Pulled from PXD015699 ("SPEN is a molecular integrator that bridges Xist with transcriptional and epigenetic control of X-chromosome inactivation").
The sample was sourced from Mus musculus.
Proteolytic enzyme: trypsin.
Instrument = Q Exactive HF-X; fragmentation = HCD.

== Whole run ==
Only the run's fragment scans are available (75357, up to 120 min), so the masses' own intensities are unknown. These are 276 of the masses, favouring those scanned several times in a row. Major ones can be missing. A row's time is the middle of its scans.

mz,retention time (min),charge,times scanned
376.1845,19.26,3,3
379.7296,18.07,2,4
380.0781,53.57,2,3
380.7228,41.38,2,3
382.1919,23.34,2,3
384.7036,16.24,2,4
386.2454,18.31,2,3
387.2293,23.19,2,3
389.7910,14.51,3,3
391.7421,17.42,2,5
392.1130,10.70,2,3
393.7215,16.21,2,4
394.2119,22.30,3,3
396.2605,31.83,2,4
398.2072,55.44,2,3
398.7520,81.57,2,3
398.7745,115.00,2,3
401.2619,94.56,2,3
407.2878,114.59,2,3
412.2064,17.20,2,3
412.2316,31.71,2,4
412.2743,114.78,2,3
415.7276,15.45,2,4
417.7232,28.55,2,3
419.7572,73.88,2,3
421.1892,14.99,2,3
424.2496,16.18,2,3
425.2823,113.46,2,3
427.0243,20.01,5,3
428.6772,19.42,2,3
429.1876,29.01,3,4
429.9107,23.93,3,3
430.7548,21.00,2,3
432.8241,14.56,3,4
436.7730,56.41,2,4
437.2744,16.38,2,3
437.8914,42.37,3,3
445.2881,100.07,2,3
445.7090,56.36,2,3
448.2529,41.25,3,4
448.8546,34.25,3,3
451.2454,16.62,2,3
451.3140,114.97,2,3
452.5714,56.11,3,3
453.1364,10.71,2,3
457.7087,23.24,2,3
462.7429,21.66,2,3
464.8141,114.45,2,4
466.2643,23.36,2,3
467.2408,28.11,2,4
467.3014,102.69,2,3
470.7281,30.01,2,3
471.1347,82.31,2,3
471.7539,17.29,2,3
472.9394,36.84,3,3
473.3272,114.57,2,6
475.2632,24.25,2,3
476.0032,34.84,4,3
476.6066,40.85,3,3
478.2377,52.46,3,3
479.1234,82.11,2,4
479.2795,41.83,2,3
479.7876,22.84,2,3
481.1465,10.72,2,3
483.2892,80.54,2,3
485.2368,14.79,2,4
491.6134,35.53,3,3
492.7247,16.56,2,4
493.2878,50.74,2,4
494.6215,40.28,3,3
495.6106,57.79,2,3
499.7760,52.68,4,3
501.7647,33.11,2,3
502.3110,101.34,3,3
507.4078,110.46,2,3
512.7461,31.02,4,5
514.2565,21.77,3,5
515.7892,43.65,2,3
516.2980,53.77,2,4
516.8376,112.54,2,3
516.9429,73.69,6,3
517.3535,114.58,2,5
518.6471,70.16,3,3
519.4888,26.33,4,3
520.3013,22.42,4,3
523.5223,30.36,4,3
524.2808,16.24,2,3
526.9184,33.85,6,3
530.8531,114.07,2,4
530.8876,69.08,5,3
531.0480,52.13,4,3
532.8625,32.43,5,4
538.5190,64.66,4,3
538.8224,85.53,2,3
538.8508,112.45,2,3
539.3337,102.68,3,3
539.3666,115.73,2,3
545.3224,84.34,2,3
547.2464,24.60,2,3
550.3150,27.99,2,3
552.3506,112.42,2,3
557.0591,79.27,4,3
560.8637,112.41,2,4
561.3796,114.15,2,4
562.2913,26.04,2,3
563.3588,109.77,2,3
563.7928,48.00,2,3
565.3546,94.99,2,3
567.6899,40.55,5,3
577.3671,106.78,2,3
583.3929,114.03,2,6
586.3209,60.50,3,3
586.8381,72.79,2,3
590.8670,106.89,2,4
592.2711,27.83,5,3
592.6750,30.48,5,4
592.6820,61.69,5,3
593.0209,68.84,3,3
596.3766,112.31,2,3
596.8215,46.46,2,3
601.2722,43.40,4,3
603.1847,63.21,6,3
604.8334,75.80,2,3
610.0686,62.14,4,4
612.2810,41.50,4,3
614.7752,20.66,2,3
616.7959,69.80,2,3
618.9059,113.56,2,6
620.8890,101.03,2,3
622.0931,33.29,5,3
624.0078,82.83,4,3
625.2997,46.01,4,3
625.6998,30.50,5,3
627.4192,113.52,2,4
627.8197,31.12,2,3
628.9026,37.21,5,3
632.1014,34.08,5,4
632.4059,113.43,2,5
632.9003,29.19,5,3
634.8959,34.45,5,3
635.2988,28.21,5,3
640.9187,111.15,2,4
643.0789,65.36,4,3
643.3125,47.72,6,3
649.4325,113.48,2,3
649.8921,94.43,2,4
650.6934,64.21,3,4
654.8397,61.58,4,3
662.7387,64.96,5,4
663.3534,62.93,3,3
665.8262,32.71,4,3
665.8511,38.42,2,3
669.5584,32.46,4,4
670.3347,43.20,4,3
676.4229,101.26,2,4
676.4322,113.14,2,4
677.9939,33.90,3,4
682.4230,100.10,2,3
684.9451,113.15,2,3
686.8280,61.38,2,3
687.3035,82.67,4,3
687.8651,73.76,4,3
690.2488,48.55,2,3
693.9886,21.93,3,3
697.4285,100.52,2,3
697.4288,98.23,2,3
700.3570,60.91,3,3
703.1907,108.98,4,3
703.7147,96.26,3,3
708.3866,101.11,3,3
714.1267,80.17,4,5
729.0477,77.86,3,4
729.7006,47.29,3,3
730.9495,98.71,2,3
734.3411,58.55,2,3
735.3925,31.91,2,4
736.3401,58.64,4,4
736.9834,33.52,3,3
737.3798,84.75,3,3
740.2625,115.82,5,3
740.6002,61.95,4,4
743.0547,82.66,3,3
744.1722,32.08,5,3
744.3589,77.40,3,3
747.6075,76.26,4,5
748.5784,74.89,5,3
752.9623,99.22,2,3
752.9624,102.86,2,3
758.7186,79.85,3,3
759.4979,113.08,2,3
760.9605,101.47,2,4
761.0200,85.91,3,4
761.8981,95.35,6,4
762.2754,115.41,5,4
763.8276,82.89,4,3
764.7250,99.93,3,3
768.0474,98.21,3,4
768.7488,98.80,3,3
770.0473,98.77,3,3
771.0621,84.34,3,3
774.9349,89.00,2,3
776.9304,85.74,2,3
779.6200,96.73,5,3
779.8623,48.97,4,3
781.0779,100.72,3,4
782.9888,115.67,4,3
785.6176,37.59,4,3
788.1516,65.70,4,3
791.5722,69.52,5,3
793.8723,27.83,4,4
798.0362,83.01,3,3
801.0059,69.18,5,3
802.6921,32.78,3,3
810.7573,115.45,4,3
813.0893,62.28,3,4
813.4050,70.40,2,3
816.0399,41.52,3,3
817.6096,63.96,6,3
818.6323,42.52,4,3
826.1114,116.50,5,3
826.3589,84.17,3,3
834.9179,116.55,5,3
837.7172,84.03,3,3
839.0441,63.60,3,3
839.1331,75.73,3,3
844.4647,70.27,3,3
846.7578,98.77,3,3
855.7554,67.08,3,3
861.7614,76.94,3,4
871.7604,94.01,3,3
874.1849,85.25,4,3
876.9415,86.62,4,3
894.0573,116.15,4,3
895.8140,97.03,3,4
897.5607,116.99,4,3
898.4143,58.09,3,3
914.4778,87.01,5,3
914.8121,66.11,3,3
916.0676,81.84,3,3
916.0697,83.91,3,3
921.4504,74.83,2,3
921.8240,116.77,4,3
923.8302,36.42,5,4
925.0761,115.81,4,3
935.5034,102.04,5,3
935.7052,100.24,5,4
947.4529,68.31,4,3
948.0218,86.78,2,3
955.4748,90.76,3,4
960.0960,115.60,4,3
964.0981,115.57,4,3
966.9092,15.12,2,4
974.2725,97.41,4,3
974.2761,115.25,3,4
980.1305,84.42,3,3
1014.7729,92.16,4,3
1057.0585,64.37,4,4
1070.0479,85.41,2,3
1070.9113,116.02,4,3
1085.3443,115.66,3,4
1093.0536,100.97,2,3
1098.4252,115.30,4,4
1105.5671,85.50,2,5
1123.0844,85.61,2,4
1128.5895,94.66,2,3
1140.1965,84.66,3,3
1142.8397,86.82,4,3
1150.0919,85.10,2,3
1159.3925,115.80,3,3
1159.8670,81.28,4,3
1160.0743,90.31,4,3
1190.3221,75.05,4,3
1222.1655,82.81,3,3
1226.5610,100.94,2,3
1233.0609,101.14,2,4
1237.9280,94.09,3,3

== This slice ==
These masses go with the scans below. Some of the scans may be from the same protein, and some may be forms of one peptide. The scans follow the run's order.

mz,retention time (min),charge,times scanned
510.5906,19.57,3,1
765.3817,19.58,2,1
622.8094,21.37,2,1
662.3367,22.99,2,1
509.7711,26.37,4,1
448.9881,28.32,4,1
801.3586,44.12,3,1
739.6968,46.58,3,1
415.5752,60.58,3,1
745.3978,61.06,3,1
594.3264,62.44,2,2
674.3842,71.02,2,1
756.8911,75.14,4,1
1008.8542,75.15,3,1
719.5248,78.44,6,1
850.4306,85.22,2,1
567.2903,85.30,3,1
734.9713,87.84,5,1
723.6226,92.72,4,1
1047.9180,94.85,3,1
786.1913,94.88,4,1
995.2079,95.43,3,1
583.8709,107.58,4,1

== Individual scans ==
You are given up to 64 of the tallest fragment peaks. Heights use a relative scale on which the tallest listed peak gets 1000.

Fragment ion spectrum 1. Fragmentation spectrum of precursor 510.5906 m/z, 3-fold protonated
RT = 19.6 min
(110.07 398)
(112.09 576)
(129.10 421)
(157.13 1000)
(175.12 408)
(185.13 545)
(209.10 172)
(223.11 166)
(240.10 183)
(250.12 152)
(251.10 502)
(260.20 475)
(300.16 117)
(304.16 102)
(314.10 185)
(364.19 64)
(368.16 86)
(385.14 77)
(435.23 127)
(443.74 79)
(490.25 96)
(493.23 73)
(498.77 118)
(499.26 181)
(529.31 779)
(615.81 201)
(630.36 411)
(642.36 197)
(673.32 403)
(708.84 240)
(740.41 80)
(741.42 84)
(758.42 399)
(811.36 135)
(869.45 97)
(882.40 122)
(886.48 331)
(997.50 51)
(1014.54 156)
Best match: LADSEQQQTPKER (prob. 99%)
Protein: DNA-3-methyladenine glycosylase (Mpg, Q04841)
Explained peaks:
112.09: immonium R-NH3
157.13: a2
175.12: y1
185.13: b2
300.16: b3
304.16: y2
435.23: y7-NH3^2
443.74: y7^2
498.77: y8-H2O^2
499.26: y8-NH3^2
529.31: y4
615.81: y10^2
630.36: y5
673.32: y11^2
708.84: y12^2
740.41: y6-H2O
758.42: y6
869.45: y7-NH3
882.40: b8-H2O
886.48: y7
997.50: y8-NH3
1014.54: y8

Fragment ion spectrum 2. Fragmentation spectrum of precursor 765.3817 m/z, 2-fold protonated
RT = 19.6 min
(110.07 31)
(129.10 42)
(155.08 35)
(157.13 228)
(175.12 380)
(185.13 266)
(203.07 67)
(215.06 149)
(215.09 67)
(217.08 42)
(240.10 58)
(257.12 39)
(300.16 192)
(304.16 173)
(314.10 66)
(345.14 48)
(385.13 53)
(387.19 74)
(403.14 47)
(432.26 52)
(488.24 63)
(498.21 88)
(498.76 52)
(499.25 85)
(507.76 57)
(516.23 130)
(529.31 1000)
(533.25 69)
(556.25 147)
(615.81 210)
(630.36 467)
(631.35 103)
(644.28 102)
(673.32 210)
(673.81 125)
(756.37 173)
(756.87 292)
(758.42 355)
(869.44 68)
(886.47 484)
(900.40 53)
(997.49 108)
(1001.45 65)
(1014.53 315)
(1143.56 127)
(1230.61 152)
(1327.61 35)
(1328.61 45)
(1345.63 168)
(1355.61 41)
The same neutral mass as scan 1, at another charge and at about the same time. Recurring here: scan 1's y2, y4, y5, y6, y7, y8, y10^2 and y11^2.
Best match: LADSEQQQTPKER (prob. 99%)
Protein: DNA-3-methyladenine glycosylase (Mpg, Q04841)
Explained peaks:
157.13: a2
175.12: y1
185.13: b2
203.07: int DS
217.08: int SE
257.12: int QQ
300.16: b3
304.16: y2
345.14: int SEQ
387.19: b4
403.14: int ADSE
432.26: y3
488.24: a5
498.21: b5-H2O
498.76: y8-H2O^2
499.25: y8-NH3^2
507.76: y8^2
516.23: b5
529.31: y4
615.81: y10^2
630.36: y5
644.28: b6
673.32: y11^2
756.37: precursor-H2O^2
756.87: precursor-NH3^2
758.42: y6
869.44: y7-NH3
886.47: y7
900.40: b8
997.49: y8-NH3
1001.45: b9
1014.53: y8
1143.56: y9
1230.61: y10
1327.61: y11-H2O
1328.61: y11-NH3
1345.63: y11

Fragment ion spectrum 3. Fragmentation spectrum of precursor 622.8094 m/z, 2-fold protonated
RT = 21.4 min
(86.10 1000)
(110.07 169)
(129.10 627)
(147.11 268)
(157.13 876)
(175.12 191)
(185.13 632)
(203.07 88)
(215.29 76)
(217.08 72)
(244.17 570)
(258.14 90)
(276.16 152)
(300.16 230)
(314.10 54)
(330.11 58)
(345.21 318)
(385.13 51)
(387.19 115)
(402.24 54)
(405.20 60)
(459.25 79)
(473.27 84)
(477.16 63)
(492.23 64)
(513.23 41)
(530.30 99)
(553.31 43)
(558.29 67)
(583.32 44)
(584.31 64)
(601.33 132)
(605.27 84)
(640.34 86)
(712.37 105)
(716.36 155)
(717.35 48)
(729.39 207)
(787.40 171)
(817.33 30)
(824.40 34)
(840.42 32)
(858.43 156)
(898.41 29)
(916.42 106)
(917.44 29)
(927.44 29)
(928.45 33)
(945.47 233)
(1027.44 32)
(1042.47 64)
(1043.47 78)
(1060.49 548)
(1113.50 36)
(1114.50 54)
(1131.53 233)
Compared with scan 2, this peptide measures about 285.14 Da lighter. Shared peaks include scan 2's b2, b3 and b4. Shifted by that mass: scan 2's y3 to 147.11 (y1 here), y4 to 244.17 (y2 here), y5 to 345.21 (y3 here), y6 to 473.27 (y4 here), y7 to 601.33 (y5 here).
Best match: LADSEQQQTPK (prob. 99%)
Protein: DNA-3-methyladenine glycosylase (Mpg, Q04841)
Explained peaks:
86.10: immonium L/I
129.10: y1-H2O
147.11: y1
157.13: a2
185.13: b2
203.07: int DS
217.08: int SE
244.17: y2
300.16: b3
345.21: y3
387.19: b4
473.27: y4
583.32: y5-H2O
601.33: y5
729.39: y6
840.42: y7-H2O
858.43: y7
928.45: y8-NH3
945.47: y8
1042.47: y9-H2O
1043.47: y9-NH3
1060.49: y9
1114.50: y10-NH3
1131.53: y10
Probable second peptide in the scan: AGKPAQSPSQEAGEAGGPTK/3 at m/z 623.31, with y4 402.24, y5 459.25, y6 530.30, b6 553.31, b7 640.34, y9 787.40

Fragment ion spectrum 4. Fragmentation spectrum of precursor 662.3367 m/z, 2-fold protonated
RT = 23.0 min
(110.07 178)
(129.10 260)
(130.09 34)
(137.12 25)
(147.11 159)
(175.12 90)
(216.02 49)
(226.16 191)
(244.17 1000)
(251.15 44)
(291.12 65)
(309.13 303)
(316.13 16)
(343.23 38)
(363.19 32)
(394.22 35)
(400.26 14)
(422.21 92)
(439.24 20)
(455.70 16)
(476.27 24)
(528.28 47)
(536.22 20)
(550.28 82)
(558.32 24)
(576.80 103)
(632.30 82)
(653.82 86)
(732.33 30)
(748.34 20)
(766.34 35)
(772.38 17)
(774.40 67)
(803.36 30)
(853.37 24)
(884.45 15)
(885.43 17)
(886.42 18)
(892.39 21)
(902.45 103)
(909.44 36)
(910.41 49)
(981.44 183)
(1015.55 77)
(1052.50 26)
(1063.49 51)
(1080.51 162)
Best match: NGHLQSESGAVPK (prob. 99%)
Protein: Spastin (Spast, Q9QYY8)
Explained peaks:
110.07: immonium H
129.10: y1-H2O
130.09: y1-NH3
147.11: y1
226.16: y2-H2O
244.17: y2
251.15: int HL
291.12: b3-H2O
309.13: b3
343.23: y3
394.22: a4
422.21: b4
455.70: b9^2
550.28: b5
558.32: y6
576.80: y11^2
653.82: precursor-NH3^2
748.34: b7-H2O
766.34: b7
774.40: y8
853.37: b8
884.45: y9-H2O
885.43: y9-NH3
886.42: y9-NH3 M+1
892.39: b9-H2O
902.45: y9
910.41: b9
981.44: b10
1015.55: y10
1080.51: b11

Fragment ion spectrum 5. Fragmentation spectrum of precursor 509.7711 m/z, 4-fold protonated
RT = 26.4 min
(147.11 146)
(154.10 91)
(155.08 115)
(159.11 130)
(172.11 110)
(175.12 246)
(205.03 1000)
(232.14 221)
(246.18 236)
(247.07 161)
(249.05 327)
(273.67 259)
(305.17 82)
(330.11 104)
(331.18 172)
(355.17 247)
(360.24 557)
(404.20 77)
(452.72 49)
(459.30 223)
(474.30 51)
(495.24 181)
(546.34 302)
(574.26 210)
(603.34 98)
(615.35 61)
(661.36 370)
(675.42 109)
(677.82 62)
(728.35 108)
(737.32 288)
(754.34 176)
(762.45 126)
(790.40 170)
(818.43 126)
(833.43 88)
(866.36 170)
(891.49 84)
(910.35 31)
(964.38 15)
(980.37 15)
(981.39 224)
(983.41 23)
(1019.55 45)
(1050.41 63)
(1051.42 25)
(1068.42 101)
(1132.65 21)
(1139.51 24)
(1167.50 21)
Best match: SRHNPQSPLQESSATLKR (prob. 90%)
Protein: Protein deacetylase HDAC6 (Hdac6, Q9Z2V5)
Explained peaks:
175.12: y1
404.20: b7^2
452.72: b8^2
495.24: b4
615.35: y11^2
675.42: y6
762.45: y7
891.49: y8
1019.55: y9

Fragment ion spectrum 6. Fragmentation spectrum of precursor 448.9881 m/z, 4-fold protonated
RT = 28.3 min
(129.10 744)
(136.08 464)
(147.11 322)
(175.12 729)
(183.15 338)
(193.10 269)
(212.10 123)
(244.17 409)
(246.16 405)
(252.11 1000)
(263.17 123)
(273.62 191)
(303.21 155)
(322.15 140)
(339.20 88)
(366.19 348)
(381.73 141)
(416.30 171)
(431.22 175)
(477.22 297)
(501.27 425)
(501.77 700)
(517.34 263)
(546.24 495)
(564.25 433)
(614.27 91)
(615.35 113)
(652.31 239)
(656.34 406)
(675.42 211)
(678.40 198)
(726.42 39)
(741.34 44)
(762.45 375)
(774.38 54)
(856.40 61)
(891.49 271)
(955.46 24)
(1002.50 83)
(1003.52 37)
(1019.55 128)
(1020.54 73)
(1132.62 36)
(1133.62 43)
Relative to scan 5, the neutral mass is about 243.13 Da lighter. Shared peaks include that scan's y1, y6, y7, y8, y9 and y11^2. Moved by the same mass: that scan's b4 to 252.11 (b2 here).
Best match: HNPQSPLQESSATLKR (prob. 99%)
Protein: Protein deacetylase HDAC6 (Hdac6, Q9Z2V5)
Explained peaks:
175.12: y1
212.10: int NP
252.11: b2
273.62: b5-H2O^2
303.21: y2
322.15: b6-H2O^2
339.20: int PLQ
381.73: y7^2
416.30: y3
477.22: b4
501.27: y9-H2O^2
501.77: y9-NH3^2
517.34: y4
546.24: b5-H2O
564.25: b5
615.35: y11^2
675.42: y6
762.45: y7
774.38: b7
891.49: y8
1019.55: y9
1132.62: y10
1133.62: y10 M+1

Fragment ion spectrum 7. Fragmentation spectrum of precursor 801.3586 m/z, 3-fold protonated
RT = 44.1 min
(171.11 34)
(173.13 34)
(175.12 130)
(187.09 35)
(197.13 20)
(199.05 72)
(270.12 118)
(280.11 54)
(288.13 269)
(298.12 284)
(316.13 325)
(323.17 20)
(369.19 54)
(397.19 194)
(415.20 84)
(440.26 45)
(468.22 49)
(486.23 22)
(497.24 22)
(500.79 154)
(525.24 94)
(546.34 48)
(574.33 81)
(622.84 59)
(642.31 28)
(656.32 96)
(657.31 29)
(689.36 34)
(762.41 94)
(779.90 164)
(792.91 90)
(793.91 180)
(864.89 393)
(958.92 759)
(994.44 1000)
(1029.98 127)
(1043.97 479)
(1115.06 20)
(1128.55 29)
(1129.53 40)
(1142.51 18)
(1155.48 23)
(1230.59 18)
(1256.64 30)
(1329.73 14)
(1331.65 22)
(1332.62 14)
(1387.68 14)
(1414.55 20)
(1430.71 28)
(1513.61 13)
Best match: no peptide assigned

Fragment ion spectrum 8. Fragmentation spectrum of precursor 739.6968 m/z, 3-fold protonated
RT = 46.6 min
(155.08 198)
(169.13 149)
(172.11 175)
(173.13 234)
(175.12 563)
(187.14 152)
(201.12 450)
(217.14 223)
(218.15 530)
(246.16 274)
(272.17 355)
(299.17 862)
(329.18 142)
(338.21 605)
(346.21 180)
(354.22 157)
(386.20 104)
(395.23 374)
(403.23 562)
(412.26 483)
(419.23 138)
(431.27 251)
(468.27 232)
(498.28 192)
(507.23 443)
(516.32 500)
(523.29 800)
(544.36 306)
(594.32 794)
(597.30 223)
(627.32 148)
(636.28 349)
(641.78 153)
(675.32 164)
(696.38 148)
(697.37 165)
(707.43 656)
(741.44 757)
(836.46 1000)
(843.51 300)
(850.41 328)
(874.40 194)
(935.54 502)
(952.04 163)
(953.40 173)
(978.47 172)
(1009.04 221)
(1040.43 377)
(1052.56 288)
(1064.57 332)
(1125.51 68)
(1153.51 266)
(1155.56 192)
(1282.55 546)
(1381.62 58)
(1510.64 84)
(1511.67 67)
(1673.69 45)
Best match: SSDQERYSSLEVEYLQKR (prob. 99%)
Protein: Nuclear pore complex protein Nup133 (Nup133, Q8R0G9)
Explained peaks:
175.12: y1
354.22: y5^2
431.27: y3
468.27: y7^2
544.36: y4
641.78: b11^2
707.43: y5
836.46: y6
935.54: y7
953.40: b8
1040.43: b9
1064.57: y8
1153.51: b10
1282.55: b11
1381.62: b12

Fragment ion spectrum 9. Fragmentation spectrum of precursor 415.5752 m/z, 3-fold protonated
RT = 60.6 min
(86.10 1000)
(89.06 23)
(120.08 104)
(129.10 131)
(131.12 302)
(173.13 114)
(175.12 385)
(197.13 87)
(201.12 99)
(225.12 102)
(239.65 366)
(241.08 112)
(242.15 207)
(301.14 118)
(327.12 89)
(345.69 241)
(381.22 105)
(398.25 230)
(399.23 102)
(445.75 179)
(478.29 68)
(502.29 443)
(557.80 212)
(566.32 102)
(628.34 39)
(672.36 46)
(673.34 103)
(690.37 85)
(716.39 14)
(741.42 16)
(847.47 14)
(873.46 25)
Best match: LQLSLPDFRR (prob. 99%)
Protein: Pescadillo homolog (Pes1, Q9EQ61)
Explained peaks:
86.10: immonium L/I
120.08: immonium F
173.13: int LS-CO
175.12: y1
201.12: int LS
225.12: b2-NH3
239.65: y3^2
242.15: b2
345.69: y5^2
445.75: y7^2
478.29: y3
502.29: y8^2
557.80: y9-NH3^2
566.32: y9^2
672.36: y5-H2O
673.34: y5-NH3
690.37: y5
873.46: y7-NH3

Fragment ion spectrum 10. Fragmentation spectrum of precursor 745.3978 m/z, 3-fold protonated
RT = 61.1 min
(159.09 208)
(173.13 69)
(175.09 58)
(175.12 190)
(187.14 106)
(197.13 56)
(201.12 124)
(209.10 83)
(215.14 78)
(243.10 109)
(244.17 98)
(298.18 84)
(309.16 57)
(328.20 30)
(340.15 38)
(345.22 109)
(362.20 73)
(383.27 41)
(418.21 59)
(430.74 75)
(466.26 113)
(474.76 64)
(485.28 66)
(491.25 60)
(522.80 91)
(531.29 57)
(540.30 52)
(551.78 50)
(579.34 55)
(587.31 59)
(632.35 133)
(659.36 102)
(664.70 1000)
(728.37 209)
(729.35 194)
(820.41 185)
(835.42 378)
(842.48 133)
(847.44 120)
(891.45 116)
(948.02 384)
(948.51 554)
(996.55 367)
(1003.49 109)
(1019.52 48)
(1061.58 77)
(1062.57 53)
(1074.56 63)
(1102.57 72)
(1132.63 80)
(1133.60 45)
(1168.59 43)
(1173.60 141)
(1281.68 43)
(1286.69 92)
Best match: (+42.01)-AEPPNPARGAVALLSEKEASGK (prob. 90%)
Protein: Round spermatid basic protein 1-like (Rsbn1l, D3Z0K6)
Explained peaks:
173.13: int LS-CO
201.12: int LS
243.10: b2
309.16: int PPN
340.15: b3
362.20: y4
418.21: y8^2
474.76: y9^2
491.25: y5
531.29: y10^2
551.78: b11^2
587.31: b12^2
664.70: y20^3
835.42: y8
842.48: y17^2
948.02: y19^2
948.51: y9
996.55: y20^2
1003.49: b10
1061.58: y10
1074.56: a11
1102.57: b11
1132.63: y11
1173.60: b12
1286.69: b13

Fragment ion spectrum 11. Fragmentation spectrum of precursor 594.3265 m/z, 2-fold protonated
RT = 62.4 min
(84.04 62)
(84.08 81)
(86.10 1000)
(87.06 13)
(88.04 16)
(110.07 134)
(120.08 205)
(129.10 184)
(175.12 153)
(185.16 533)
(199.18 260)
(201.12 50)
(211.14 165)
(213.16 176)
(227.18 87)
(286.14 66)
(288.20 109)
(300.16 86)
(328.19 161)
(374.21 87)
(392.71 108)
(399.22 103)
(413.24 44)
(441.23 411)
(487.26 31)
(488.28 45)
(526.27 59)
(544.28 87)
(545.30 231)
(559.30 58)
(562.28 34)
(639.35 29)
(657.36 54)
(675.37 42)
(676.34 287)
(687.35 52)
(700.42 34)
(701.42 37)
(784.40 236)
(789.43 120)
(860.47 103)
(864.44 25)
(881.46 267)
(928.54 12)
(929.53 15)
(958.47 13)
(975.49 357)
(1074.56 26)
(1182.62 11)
Best match: LVDALMGAEIR (prob. 99%)
Protein: Protein deacetylase HDAC6 (Hdac6, Q9Z2V5)
Explained peaks:
84.04: immonium E-H2O
86.10: immonium L/I
88.04: immonium D
175.12: y1
185.16: a2
213.16: b2
286.14: int VDA
288.20: y2
300.16: int DAL
328.19: b3
399.22: b4
545.30: y5
676.34: y6
789.43: y7
860.47: y8
958.47: y9-NH3
975.49: y9
1074.56: y10

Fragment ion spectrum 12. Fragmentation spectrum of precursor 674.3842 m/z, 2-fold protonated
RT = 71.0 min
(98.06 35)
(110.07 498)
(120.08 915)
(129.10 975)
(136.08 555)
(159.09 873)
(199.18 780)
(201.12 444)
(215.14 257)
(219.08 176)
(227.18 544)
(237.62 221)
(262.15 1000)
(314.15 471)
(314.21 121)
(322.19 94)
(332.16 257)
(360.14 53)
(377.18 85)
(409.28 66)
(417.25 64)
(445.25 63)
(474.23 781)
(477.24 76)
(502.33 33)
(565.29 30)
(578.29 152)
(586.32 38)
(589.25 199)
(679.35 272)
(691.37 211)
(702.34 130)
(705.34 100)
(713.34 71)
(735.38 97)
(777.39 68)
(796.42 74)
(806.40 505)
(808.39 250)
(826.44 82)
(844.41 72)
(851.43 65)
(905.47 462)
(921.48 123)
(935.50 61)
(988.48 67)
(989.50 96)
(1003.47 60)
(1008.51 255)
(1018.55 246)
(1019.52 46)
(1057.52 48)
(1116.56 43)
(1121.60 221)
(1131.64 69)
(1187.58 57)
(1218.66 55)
Best match: LILSLEGGYNLR (prob. 90%)
Protein: Protein deacetylase HDAC6 (Hdac6, Q9Z2V5)
Explained peaks:
136.08: immonium Y
199.18: a2
227.18: b2
314.21: int ILS
409.28: b4-H2O
679.35: y6
808.39: y7
921.48: y8
1008.51: y9
1121.60: y10
Probable second peptide in the scan: MSLLVDLTNTSR/2 at m/z 675.36, with b2 219.08, y2 262.15, b3 332.16, b4 445.25, y4 477.24, y5 578.29, y6 691.37, y7 806.40, y8 905.47, y9 1018.55, y10 1131.64

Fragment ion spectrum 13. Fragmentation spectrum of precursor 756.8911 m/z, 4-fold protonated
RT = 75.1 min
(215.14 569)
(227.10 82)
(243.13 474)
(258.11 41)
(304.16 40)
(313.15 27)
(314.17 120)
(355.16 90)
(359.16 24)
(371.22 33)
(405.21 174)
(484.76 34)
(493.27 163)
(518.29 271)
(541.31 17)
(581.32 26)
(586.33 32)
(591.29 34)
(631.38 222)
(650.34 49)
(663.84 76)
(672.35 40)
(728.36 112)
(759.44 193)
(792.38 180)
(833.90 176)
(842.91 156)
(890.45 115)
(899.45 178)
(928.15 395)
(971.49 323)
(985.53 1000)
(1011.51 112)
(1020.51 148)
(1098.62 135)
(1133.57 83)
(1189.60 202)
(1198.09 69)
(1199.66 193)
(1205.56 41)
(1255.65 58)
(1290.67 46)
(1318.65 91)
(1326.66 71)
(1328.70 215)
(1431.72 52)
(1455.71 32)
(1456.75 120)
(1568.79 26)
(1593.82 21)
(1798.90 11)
Best match: IEAMAEQERFLLHQETLPEQLLTER (prob. 99%)
Protein: Nuclear pore complex protein Nup133 (Nup133, Q8R0G9)
Explained peaks:
215.14: a2
227.10: int PE
243.13: b2
258.11: int EQ
304.16: y2
314.17: b3
355.16: int PEQ
359.16: int QET
371.22: y6-H2O^2
405.21: y3
484.76: y8-NH3^2
493.27: y8^2
518.29: y4
631.38: y5
759.44: y6
928.15: y23^3
985.53: y8
1011.51: b17-H2O^2
1020.51: b17^2
1098.62: y9
1133.57: b19^2
1199.66: y10
1205.56: b10
1290.67: y21^2
1318.65: b11
1328.70: y11
1431.72: b12
1456.75: y12
1568.79: b13
1593.82: y13

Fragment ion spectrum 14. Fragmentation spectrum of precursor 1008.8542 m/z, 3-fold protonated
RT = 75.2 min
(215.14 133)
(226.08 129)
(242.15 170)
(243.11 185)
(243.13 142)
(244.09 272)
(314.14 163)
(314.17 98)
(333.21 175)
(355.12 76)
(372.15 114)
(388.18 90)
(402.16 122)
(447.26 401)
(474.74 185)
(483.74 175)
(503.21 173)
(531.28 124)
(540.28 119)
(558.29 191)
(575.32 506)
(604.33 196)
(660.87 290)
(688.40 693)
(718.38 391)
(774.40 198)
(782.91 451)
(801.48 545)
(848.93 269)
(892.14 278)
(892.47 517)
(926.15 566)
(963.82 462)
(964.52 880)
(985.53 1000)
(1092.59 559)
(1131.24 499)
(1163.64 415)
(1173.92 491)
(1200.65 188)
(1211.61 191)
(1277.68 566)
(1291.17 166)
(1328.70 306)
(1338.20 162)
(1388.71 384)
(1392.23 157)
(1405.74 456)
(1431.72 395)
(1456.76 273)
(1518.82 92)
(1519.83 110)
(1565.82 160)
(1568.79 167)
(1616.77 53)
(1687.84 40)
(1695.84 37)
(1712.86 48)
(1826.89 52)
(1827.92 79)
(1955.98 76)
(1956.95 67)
The same neutral mass as scan 13, in a different charge state and at about the same time. Recurring here: that scan's b2, b3, b12, b13, y8, y11 and y12.
Best match: IEAMAEQERFLLHQETLPEQLLTER (prob. 90%)
Protein: Nuclear pore complex protein Nup133 (Nup133, Q8R0G9)
Explained peaks:
215.14: a2
243.13: b2
314.17: b3
388.18: y3-NH3
848.93: b14^2
985.53: y8
1328.70: y11
1431.72: b12
1456.76: y12
1568.79: b13

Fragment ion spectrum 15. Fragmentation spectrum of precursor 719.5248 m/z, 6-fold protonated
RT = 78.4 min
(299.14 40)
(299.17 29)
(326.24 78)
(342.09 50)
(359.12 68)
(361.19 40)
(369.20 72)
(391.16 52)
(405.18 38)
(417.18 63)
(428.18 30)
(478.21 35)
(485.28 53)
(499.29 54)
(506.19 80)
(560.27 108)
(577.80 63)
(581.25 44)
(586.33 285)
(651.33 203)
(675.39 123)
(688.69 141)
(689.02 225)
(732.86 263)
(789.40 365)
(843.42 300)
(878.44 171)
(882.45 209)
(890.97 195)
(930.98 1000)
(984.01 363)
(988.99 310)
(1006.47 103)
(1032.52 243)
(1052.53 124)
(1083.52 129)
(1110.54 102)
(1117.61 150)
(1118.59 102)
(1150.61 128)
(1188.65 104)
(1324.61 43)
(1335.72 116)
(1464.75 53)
Best match: VLIVDWDVHHGQGTQFIFDQDPSVLYFSIHRYEHGR via the M+1 peak (prob. 85%)
Protein: Protein deacetylase HDAC6 (Hdac6, Q9Z2V5)
Explained peaks:
326.24: b3
359.12: int DQD
369.20: y3
391.16: int FDQ
428.18: int QDPS
506.19: int FDQD
577.80: y9^2
651.33: y10^2
732.86: y11^2
789.40: y12^2
843.42: b15^2
882.45: y14^2
930.98: y15^2

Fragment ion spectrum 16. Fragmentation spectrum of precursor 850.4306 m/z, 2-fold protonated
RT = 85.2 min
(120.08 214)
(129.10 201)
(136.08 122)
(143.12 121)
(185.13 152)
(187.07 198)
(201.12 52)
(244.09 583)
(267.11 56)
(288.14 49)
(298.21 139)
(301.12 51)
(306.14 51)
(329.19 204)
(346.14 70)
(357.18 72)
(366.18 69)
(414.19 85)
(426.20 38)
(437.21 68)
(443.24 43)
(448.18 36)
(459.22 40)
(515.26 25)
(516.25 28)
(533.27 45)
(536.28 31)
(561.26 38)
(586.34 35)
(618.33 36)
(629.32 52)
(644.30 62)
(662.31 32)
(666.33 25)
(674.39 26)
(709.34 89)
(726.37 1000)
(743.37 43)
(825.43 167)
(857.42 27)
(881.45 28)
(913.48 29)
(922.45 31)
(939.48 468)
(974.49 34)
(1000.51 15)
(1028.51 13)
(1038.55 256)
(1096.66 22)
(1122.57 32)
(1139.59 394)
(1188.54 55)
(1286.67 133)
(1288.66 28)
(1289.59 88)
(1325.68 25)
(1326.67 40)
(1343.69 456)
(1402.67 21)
Best match: DAGIGFTVNVPWNGPR (prob. 99%)
Protein: Protein deacetylase HDAC6 (Hdac6, Q9Z2V5)
Explained peaks:
120.08: immonium F
187.07: b2
201.12: int TV
244.09: b3
288.14: int GFT-H2O
306.14: int GFT
357.18: b4
414.19: b5
443.24: y4
533.27: a6
561.26: b6
629.32: y5
644.30: b7-H2O
662.31: b7
709.34: y6-NH3
726.37: y6
743.37: b8-H2O
825.43: y7
857.42: b9-H2O
922.45: y8-NH3
939.48: y8
974.49: b10
1038.55: y9
1122.57: y10-NH3
1139.59: y10
1286.67: y11
1325.68: y12-H2O
1326.67: y12-NH3
1343.69: y12

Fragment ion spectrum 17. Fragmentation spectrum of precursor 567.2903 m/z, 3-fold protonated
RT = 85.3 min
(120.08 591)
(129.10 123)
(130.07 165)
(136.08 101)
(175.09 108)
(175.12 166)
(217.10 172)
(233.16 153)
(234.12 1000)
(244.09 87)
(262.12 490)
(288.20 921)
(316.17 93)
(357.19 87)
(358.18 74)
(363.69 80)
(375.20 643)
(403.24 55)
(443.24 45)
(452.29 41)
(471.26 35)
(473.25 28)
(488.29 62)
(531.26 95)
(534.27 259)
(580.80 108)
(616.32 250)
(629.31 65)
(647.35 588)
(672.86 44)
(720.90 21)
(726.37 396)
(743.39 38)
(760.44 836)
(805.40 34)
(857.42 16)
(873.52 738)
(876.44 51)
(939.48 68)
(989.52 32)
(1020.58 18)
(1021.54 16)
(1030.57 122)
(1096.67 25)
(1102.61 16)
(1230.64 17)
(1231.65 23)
The same neutral mass as scan 16, in a different charge state and at about the same time. The peaks in common include scan 16's b3, y4, y5, y6 and y8.
Best match: DAGIGFTVNVPWNGPR (prob. 90%)
Protein: Protein deacetylase HDAC6 (Hdac6, Q9Z2V5)
Explained peaks:
120.08: immonium F
175.12: y1
244.09: b3
363.69: y6^2
443.24: y4
629.31: y5
726.37: y6
857.42: b9-H2O
939.48: y8
Probable second peptide in the scan: NFLLIMDIR/2 at m/z 567.82, with b2 262.12, y2 288.20, b3 375.20, b4 488.29, y4 534.27, y5 647.35, y6 760.44, y7 873.52

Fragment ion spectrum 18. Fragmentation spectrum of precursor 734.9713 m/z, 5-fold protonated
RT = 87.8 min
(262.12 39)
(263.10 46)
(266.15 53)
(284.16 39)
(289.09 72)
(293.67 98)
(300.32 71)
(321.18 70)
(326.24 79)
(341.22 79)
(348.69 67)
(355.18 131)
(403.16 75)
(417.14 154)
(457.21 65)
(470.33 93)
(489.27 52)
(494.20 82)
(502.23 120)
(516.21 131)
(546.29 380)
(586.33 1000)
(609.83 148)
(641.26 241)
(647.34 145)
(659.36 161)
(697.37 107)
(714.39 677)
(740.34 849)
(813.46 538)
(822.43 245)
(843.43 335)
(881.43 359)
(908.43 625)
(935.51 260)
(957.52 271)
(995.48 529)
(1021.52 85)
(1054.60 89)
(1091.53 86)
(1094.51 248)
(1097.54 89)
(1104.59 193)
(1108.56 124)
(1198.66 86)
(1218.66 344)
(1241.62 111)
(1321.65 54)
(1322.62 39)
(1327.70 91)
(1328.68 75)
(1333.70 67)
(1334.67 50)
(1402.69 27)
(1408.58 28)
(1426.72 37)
Best match: VLIVDWDVHHGQGTQFIFDQDPSVLYFSIHR via the M+2 peak (prob. 55%)
Protein: Protein deacetylase HDAC6 (Hdac6, Q9Z2V5), if the peptide is right
Explained peaks:
266.15: int PSV-H2O
284.16: int PSV
321.18: y5-H2O^2
326.24: b3
516.21: int VDWD
609.83: y10^2
659.36: y5
822.43: y6
843.43: b15^2
935.51: y7
1218.66: y10
1333.70: y11

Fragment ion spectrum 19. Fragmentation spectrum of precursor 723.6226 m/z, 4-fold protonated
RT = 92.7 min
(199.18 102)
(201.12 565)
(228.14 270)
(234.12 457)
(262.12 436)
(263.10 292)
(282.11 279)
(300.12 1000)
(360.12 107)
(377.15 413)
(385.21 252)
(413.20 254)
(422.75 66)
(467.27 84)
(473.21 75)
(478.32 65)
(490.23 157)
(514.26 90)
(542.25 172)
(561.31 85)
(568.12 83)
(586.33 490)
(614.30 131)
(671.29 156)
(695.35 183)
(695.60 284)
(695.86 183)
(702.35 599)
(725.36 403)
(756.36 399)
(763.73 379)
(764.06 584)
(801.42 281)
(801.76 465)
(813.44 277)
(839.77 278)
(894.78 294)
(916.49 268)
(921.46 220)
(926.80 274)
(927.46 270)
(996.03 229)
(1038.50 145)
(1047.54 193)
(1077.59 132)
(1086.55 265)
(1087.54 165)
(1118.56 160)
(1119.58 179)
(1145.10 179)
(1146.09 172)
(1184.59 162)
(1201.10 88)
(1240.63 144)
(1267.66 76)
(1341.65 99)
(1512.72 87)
Best match: unknown

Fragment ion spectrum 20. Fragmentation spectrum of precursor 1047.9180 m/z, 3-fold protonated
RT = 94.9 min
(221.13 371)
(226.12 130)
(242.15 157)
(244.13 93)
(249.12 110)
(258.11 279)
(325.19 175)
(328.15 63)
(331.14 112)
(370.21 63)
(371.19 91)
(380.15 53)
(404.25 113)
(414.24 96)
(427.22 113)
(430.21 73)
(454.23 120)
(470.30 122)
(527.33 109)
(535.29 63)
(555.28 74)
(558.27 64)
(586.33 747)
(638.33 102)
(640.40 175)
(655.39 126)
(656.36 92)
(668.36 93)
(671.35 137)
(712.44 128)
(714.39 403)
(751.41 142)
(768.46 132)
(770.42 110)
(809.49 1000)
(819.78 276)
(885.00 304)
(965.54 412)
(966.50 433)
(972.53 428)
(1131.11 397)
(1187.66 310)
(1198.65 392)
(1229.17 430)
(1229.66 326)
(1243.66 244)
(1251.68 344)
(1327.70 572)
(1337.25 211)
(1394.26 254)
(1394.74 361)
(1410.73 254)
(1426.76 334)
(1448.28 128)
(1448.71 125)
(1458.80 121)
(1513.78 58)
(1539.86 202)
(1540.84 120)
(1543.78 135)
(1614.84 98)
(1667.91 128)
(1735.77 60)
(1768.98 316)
Best match: LIKDGIQLSEYLPEVTDLLRAEQLGSLK (prob. 90%)
Protein: Nuclear pore complex protein Nup133 (Nup133, Q8R0G9)
Explained peaks:
371.19: int EQL
380.15: int SEY
404.25: y4
414.24: y8-H2O^2
427.22: int PEVT
470.30: b4
527.33: b5
640.40: b6
768.46: b7
885.00: y16^2
972.53: y26^3
1131.11: y20^2
1187.66: y21^2
1243.66: b11-NH3
1251.68: y22^2
1327.70: y24-H2O^2
1394.26: y25^2
1426.76: y13-NH3
1768.98: y16

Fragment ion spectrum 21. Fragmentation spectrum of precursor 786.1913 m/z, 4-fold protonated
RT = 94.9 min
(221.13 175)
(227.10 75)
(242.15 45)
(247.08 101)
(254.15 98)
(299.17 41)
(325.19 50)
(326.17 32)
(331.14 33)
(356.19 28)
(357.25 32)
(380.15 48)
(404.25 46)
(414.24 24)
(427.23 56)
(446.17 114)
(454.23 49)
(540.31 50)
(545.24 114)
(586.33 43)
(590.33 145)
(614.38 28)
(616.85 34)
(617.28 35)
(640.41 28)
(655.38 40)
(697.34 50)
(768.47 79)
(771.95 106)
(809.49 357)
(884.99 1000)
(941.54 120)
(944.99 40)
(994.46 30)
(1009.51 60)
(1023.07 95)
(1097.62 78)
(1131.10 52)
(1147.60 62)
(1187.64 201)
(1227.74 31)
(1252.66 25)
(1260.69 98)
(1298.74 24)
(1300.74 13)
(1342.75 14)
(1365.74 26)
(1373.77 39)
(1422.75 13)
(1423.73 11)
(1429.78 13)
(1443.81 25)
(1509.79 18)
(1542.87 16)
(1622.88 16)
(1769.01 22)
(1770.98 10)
Same neutral mass as scan 20, in a different charge state and at about the same time. Shared peaks include scan 20's b6, b7, y4, y16^2, y20^2 and y21^2.
Best match: LIKDGIQLSEYLPEVTDLLRAEQLGSLK (prob. 90%)
Protein: Nuclear pore complex protein Nup133 (Nup133, Q8R0G9)
Explained peaks:
227.10: int PE
242.15: int IQ
299.17: int GIQ
326.17: int PEV
380.15: int SEY
404.25: y4
540.31: b10-H2O^2
590.33: y16^3
614.38: y11^2
640.41: b6
768.47: b7
771.95: y14^2
884.99: y16^2
941.54: y17^2
1023.07: y18^2
1097.62: b10
1131.10: y20^2
1187.64: y21^2
1227.74: y11
1260.69: b11
1373.77: b12
1443.81: y13
1542.87: y14

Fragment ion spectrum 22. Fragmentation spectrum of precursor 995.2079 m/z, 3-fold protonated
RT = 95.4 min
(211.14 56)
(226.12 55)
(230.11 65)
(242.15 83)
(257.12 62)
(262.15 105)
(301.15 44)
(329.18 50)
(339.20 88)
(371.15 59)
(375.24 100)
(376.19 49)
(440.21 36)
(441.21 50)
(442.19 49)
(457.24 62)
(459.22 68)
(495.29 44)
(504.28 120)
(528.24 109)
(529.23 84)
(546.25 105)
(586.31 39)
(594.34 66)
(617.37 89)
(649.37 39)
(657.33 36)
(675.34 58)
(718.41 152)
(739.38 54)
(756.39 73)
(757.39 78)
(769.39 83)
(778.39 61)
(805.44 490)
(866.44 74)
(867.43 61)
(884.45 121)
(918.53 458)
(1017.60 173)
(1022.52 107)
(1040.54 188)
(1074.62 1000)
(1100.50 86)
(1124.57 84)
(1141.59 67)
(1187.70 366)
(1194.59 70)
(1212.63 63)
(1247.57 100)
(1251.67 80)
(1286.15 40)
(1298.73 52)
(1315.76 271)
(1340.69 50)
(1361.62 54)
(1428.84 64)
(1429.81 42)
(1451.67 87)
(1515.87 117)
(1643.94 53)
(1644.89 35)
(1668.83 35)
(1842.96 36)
Best match: QTTGASPLQGVTAQQSLQLGVLSTLELSR (prob. 99%)
Protein: Protein deacetylase HDAC6 (Hdac6, Q9Z2V5)
Explained peaks:
211.14: int PL
230.11: b2
242.15: int LQ
257.12: int QQ
262.15: y2
301.15: int TAQ
329.18: int QSL
339.20: int PLQ
371.15: b4-NH3
375.24: y3
441.21: b5-H2O
442.19: b5-NH3
457.24: int QQSL
459.22: b5
495.29: int PLQGV
504.28: y4
528.24: b6-H2O
529.23: b6-NH3
546.25: b6
617.37: y5
649.37: y12-H2O^2
718.41: y6
756.39: b8
805.44: y7
866.44: b9-H2O
867.43: b9-NH3
884.45: b9
918.53: y8
1017.60: y9
1022.52: b11-H2O
1040.54: b11
1074.62: y10
1124.57: b12-NH3
1141.59: b12
1187.70: y11
1212.63: b13
1298.73: y25^2
1315.76: y12
1340.69: b14
1428.84: y13
1515.87: y14
1643.94: y15

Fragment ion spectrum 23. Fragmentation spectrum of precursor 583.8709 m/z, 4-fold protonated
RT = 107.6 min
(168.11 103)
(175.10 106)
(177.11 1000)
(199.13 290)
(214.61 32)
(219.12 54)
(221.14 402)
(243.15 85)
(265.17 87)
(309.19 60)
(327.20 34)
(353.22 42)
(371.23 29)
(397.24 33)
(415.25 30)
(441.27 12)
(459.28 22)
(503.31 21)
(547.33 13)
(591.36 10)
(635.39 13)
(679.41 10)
Best match: no reliable match

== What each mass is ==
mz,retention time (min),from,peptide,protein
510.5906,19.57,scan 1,LADSEQQQTPKER,Mpg
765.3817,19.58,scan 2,LADSEQQQTPKER,Mpg
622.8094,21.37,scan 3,LADSEQQQTPK,Mpg
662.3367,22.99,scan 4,NGHLQSESGAVPK,Spast
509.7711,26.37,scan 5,SRHNPQSPLQESSATLKR,Hdac6
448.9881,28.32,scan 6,HNPQSPLQESSATLKR,Hdac6
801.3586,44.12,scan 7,unknown,-
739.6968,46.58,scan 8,SSDQERYSSLEVEYLQKR,Nup133
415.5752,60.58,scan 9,LQLSLPDFRR,Pes1
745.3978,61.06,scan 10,(+42.01)-AEPPNPARGAVALLSEKEASGK,Rsbn1l
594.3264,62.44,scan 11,LVDALMGAEIR,Hdac6
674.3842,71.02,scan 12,LILSLEGGYNLR,Hdac6
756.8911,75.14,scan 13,IEAMAEQERFLLHQETLPEQLLTER,Nup133
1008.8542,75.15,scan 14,IEAMAEQERFLLHQETLPEQLLTER,Nup133
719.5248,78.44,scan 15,VLIVDWDVHHGQGTQFIFDQDPSVLYFSIHRYEHGR via the M+1 peak,Hdac6
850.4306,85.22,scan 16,DAGIGFTVNVPWNGPR,Hdac6
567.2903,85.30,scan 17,DAGIGFTVNVPWNGPR,Hdac6
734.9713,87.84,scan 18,VLIVDWDVHHGQGTQFIFDQDPSVLYFSIHR via the M+2 peak (uncertain),"Hdac6, if the peptide is right"
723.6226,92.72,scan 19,unknown,-
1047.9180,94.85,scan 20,LIKDGIQLSEYLPEVTDLLRAEQLGSLK,Nup133
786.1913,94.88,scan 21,LIKDGIQLSEYLPEVTDLLRAEQLGSLK,Nup133
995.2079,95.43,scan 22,QTTGASPLQGVTAQQSLQLGVLSTLELSR,Hdac6
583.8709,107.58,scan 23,unknown,-

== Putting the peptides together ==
- Scans 1, 2 and 3: 2 peptides of DNA-3-methyladenine glycosylase (Mpg, Q04841). These scans cover residues 71-83 of its 333 residues.
- Scans 5, 6, 11, 12, 15, 16, 17 and 22: 7 peptides of Protein deacetylase HDAC6 (Hdac6, Q9Z2V5). These scans cover residues 15-32, 193-203, 246-281, 377-388, 693-708 and 970-998 of its 1149 residues. Scan 18 may belong here too.
- Scans 8, 13, 14, 20 and 21: 3 peptides of Nuclear pore complex protein Nup133 (Nup133, Q8R0G9). These scans cover residues 825-842, 991-1015 and 1107-1134 of its 1155 residues.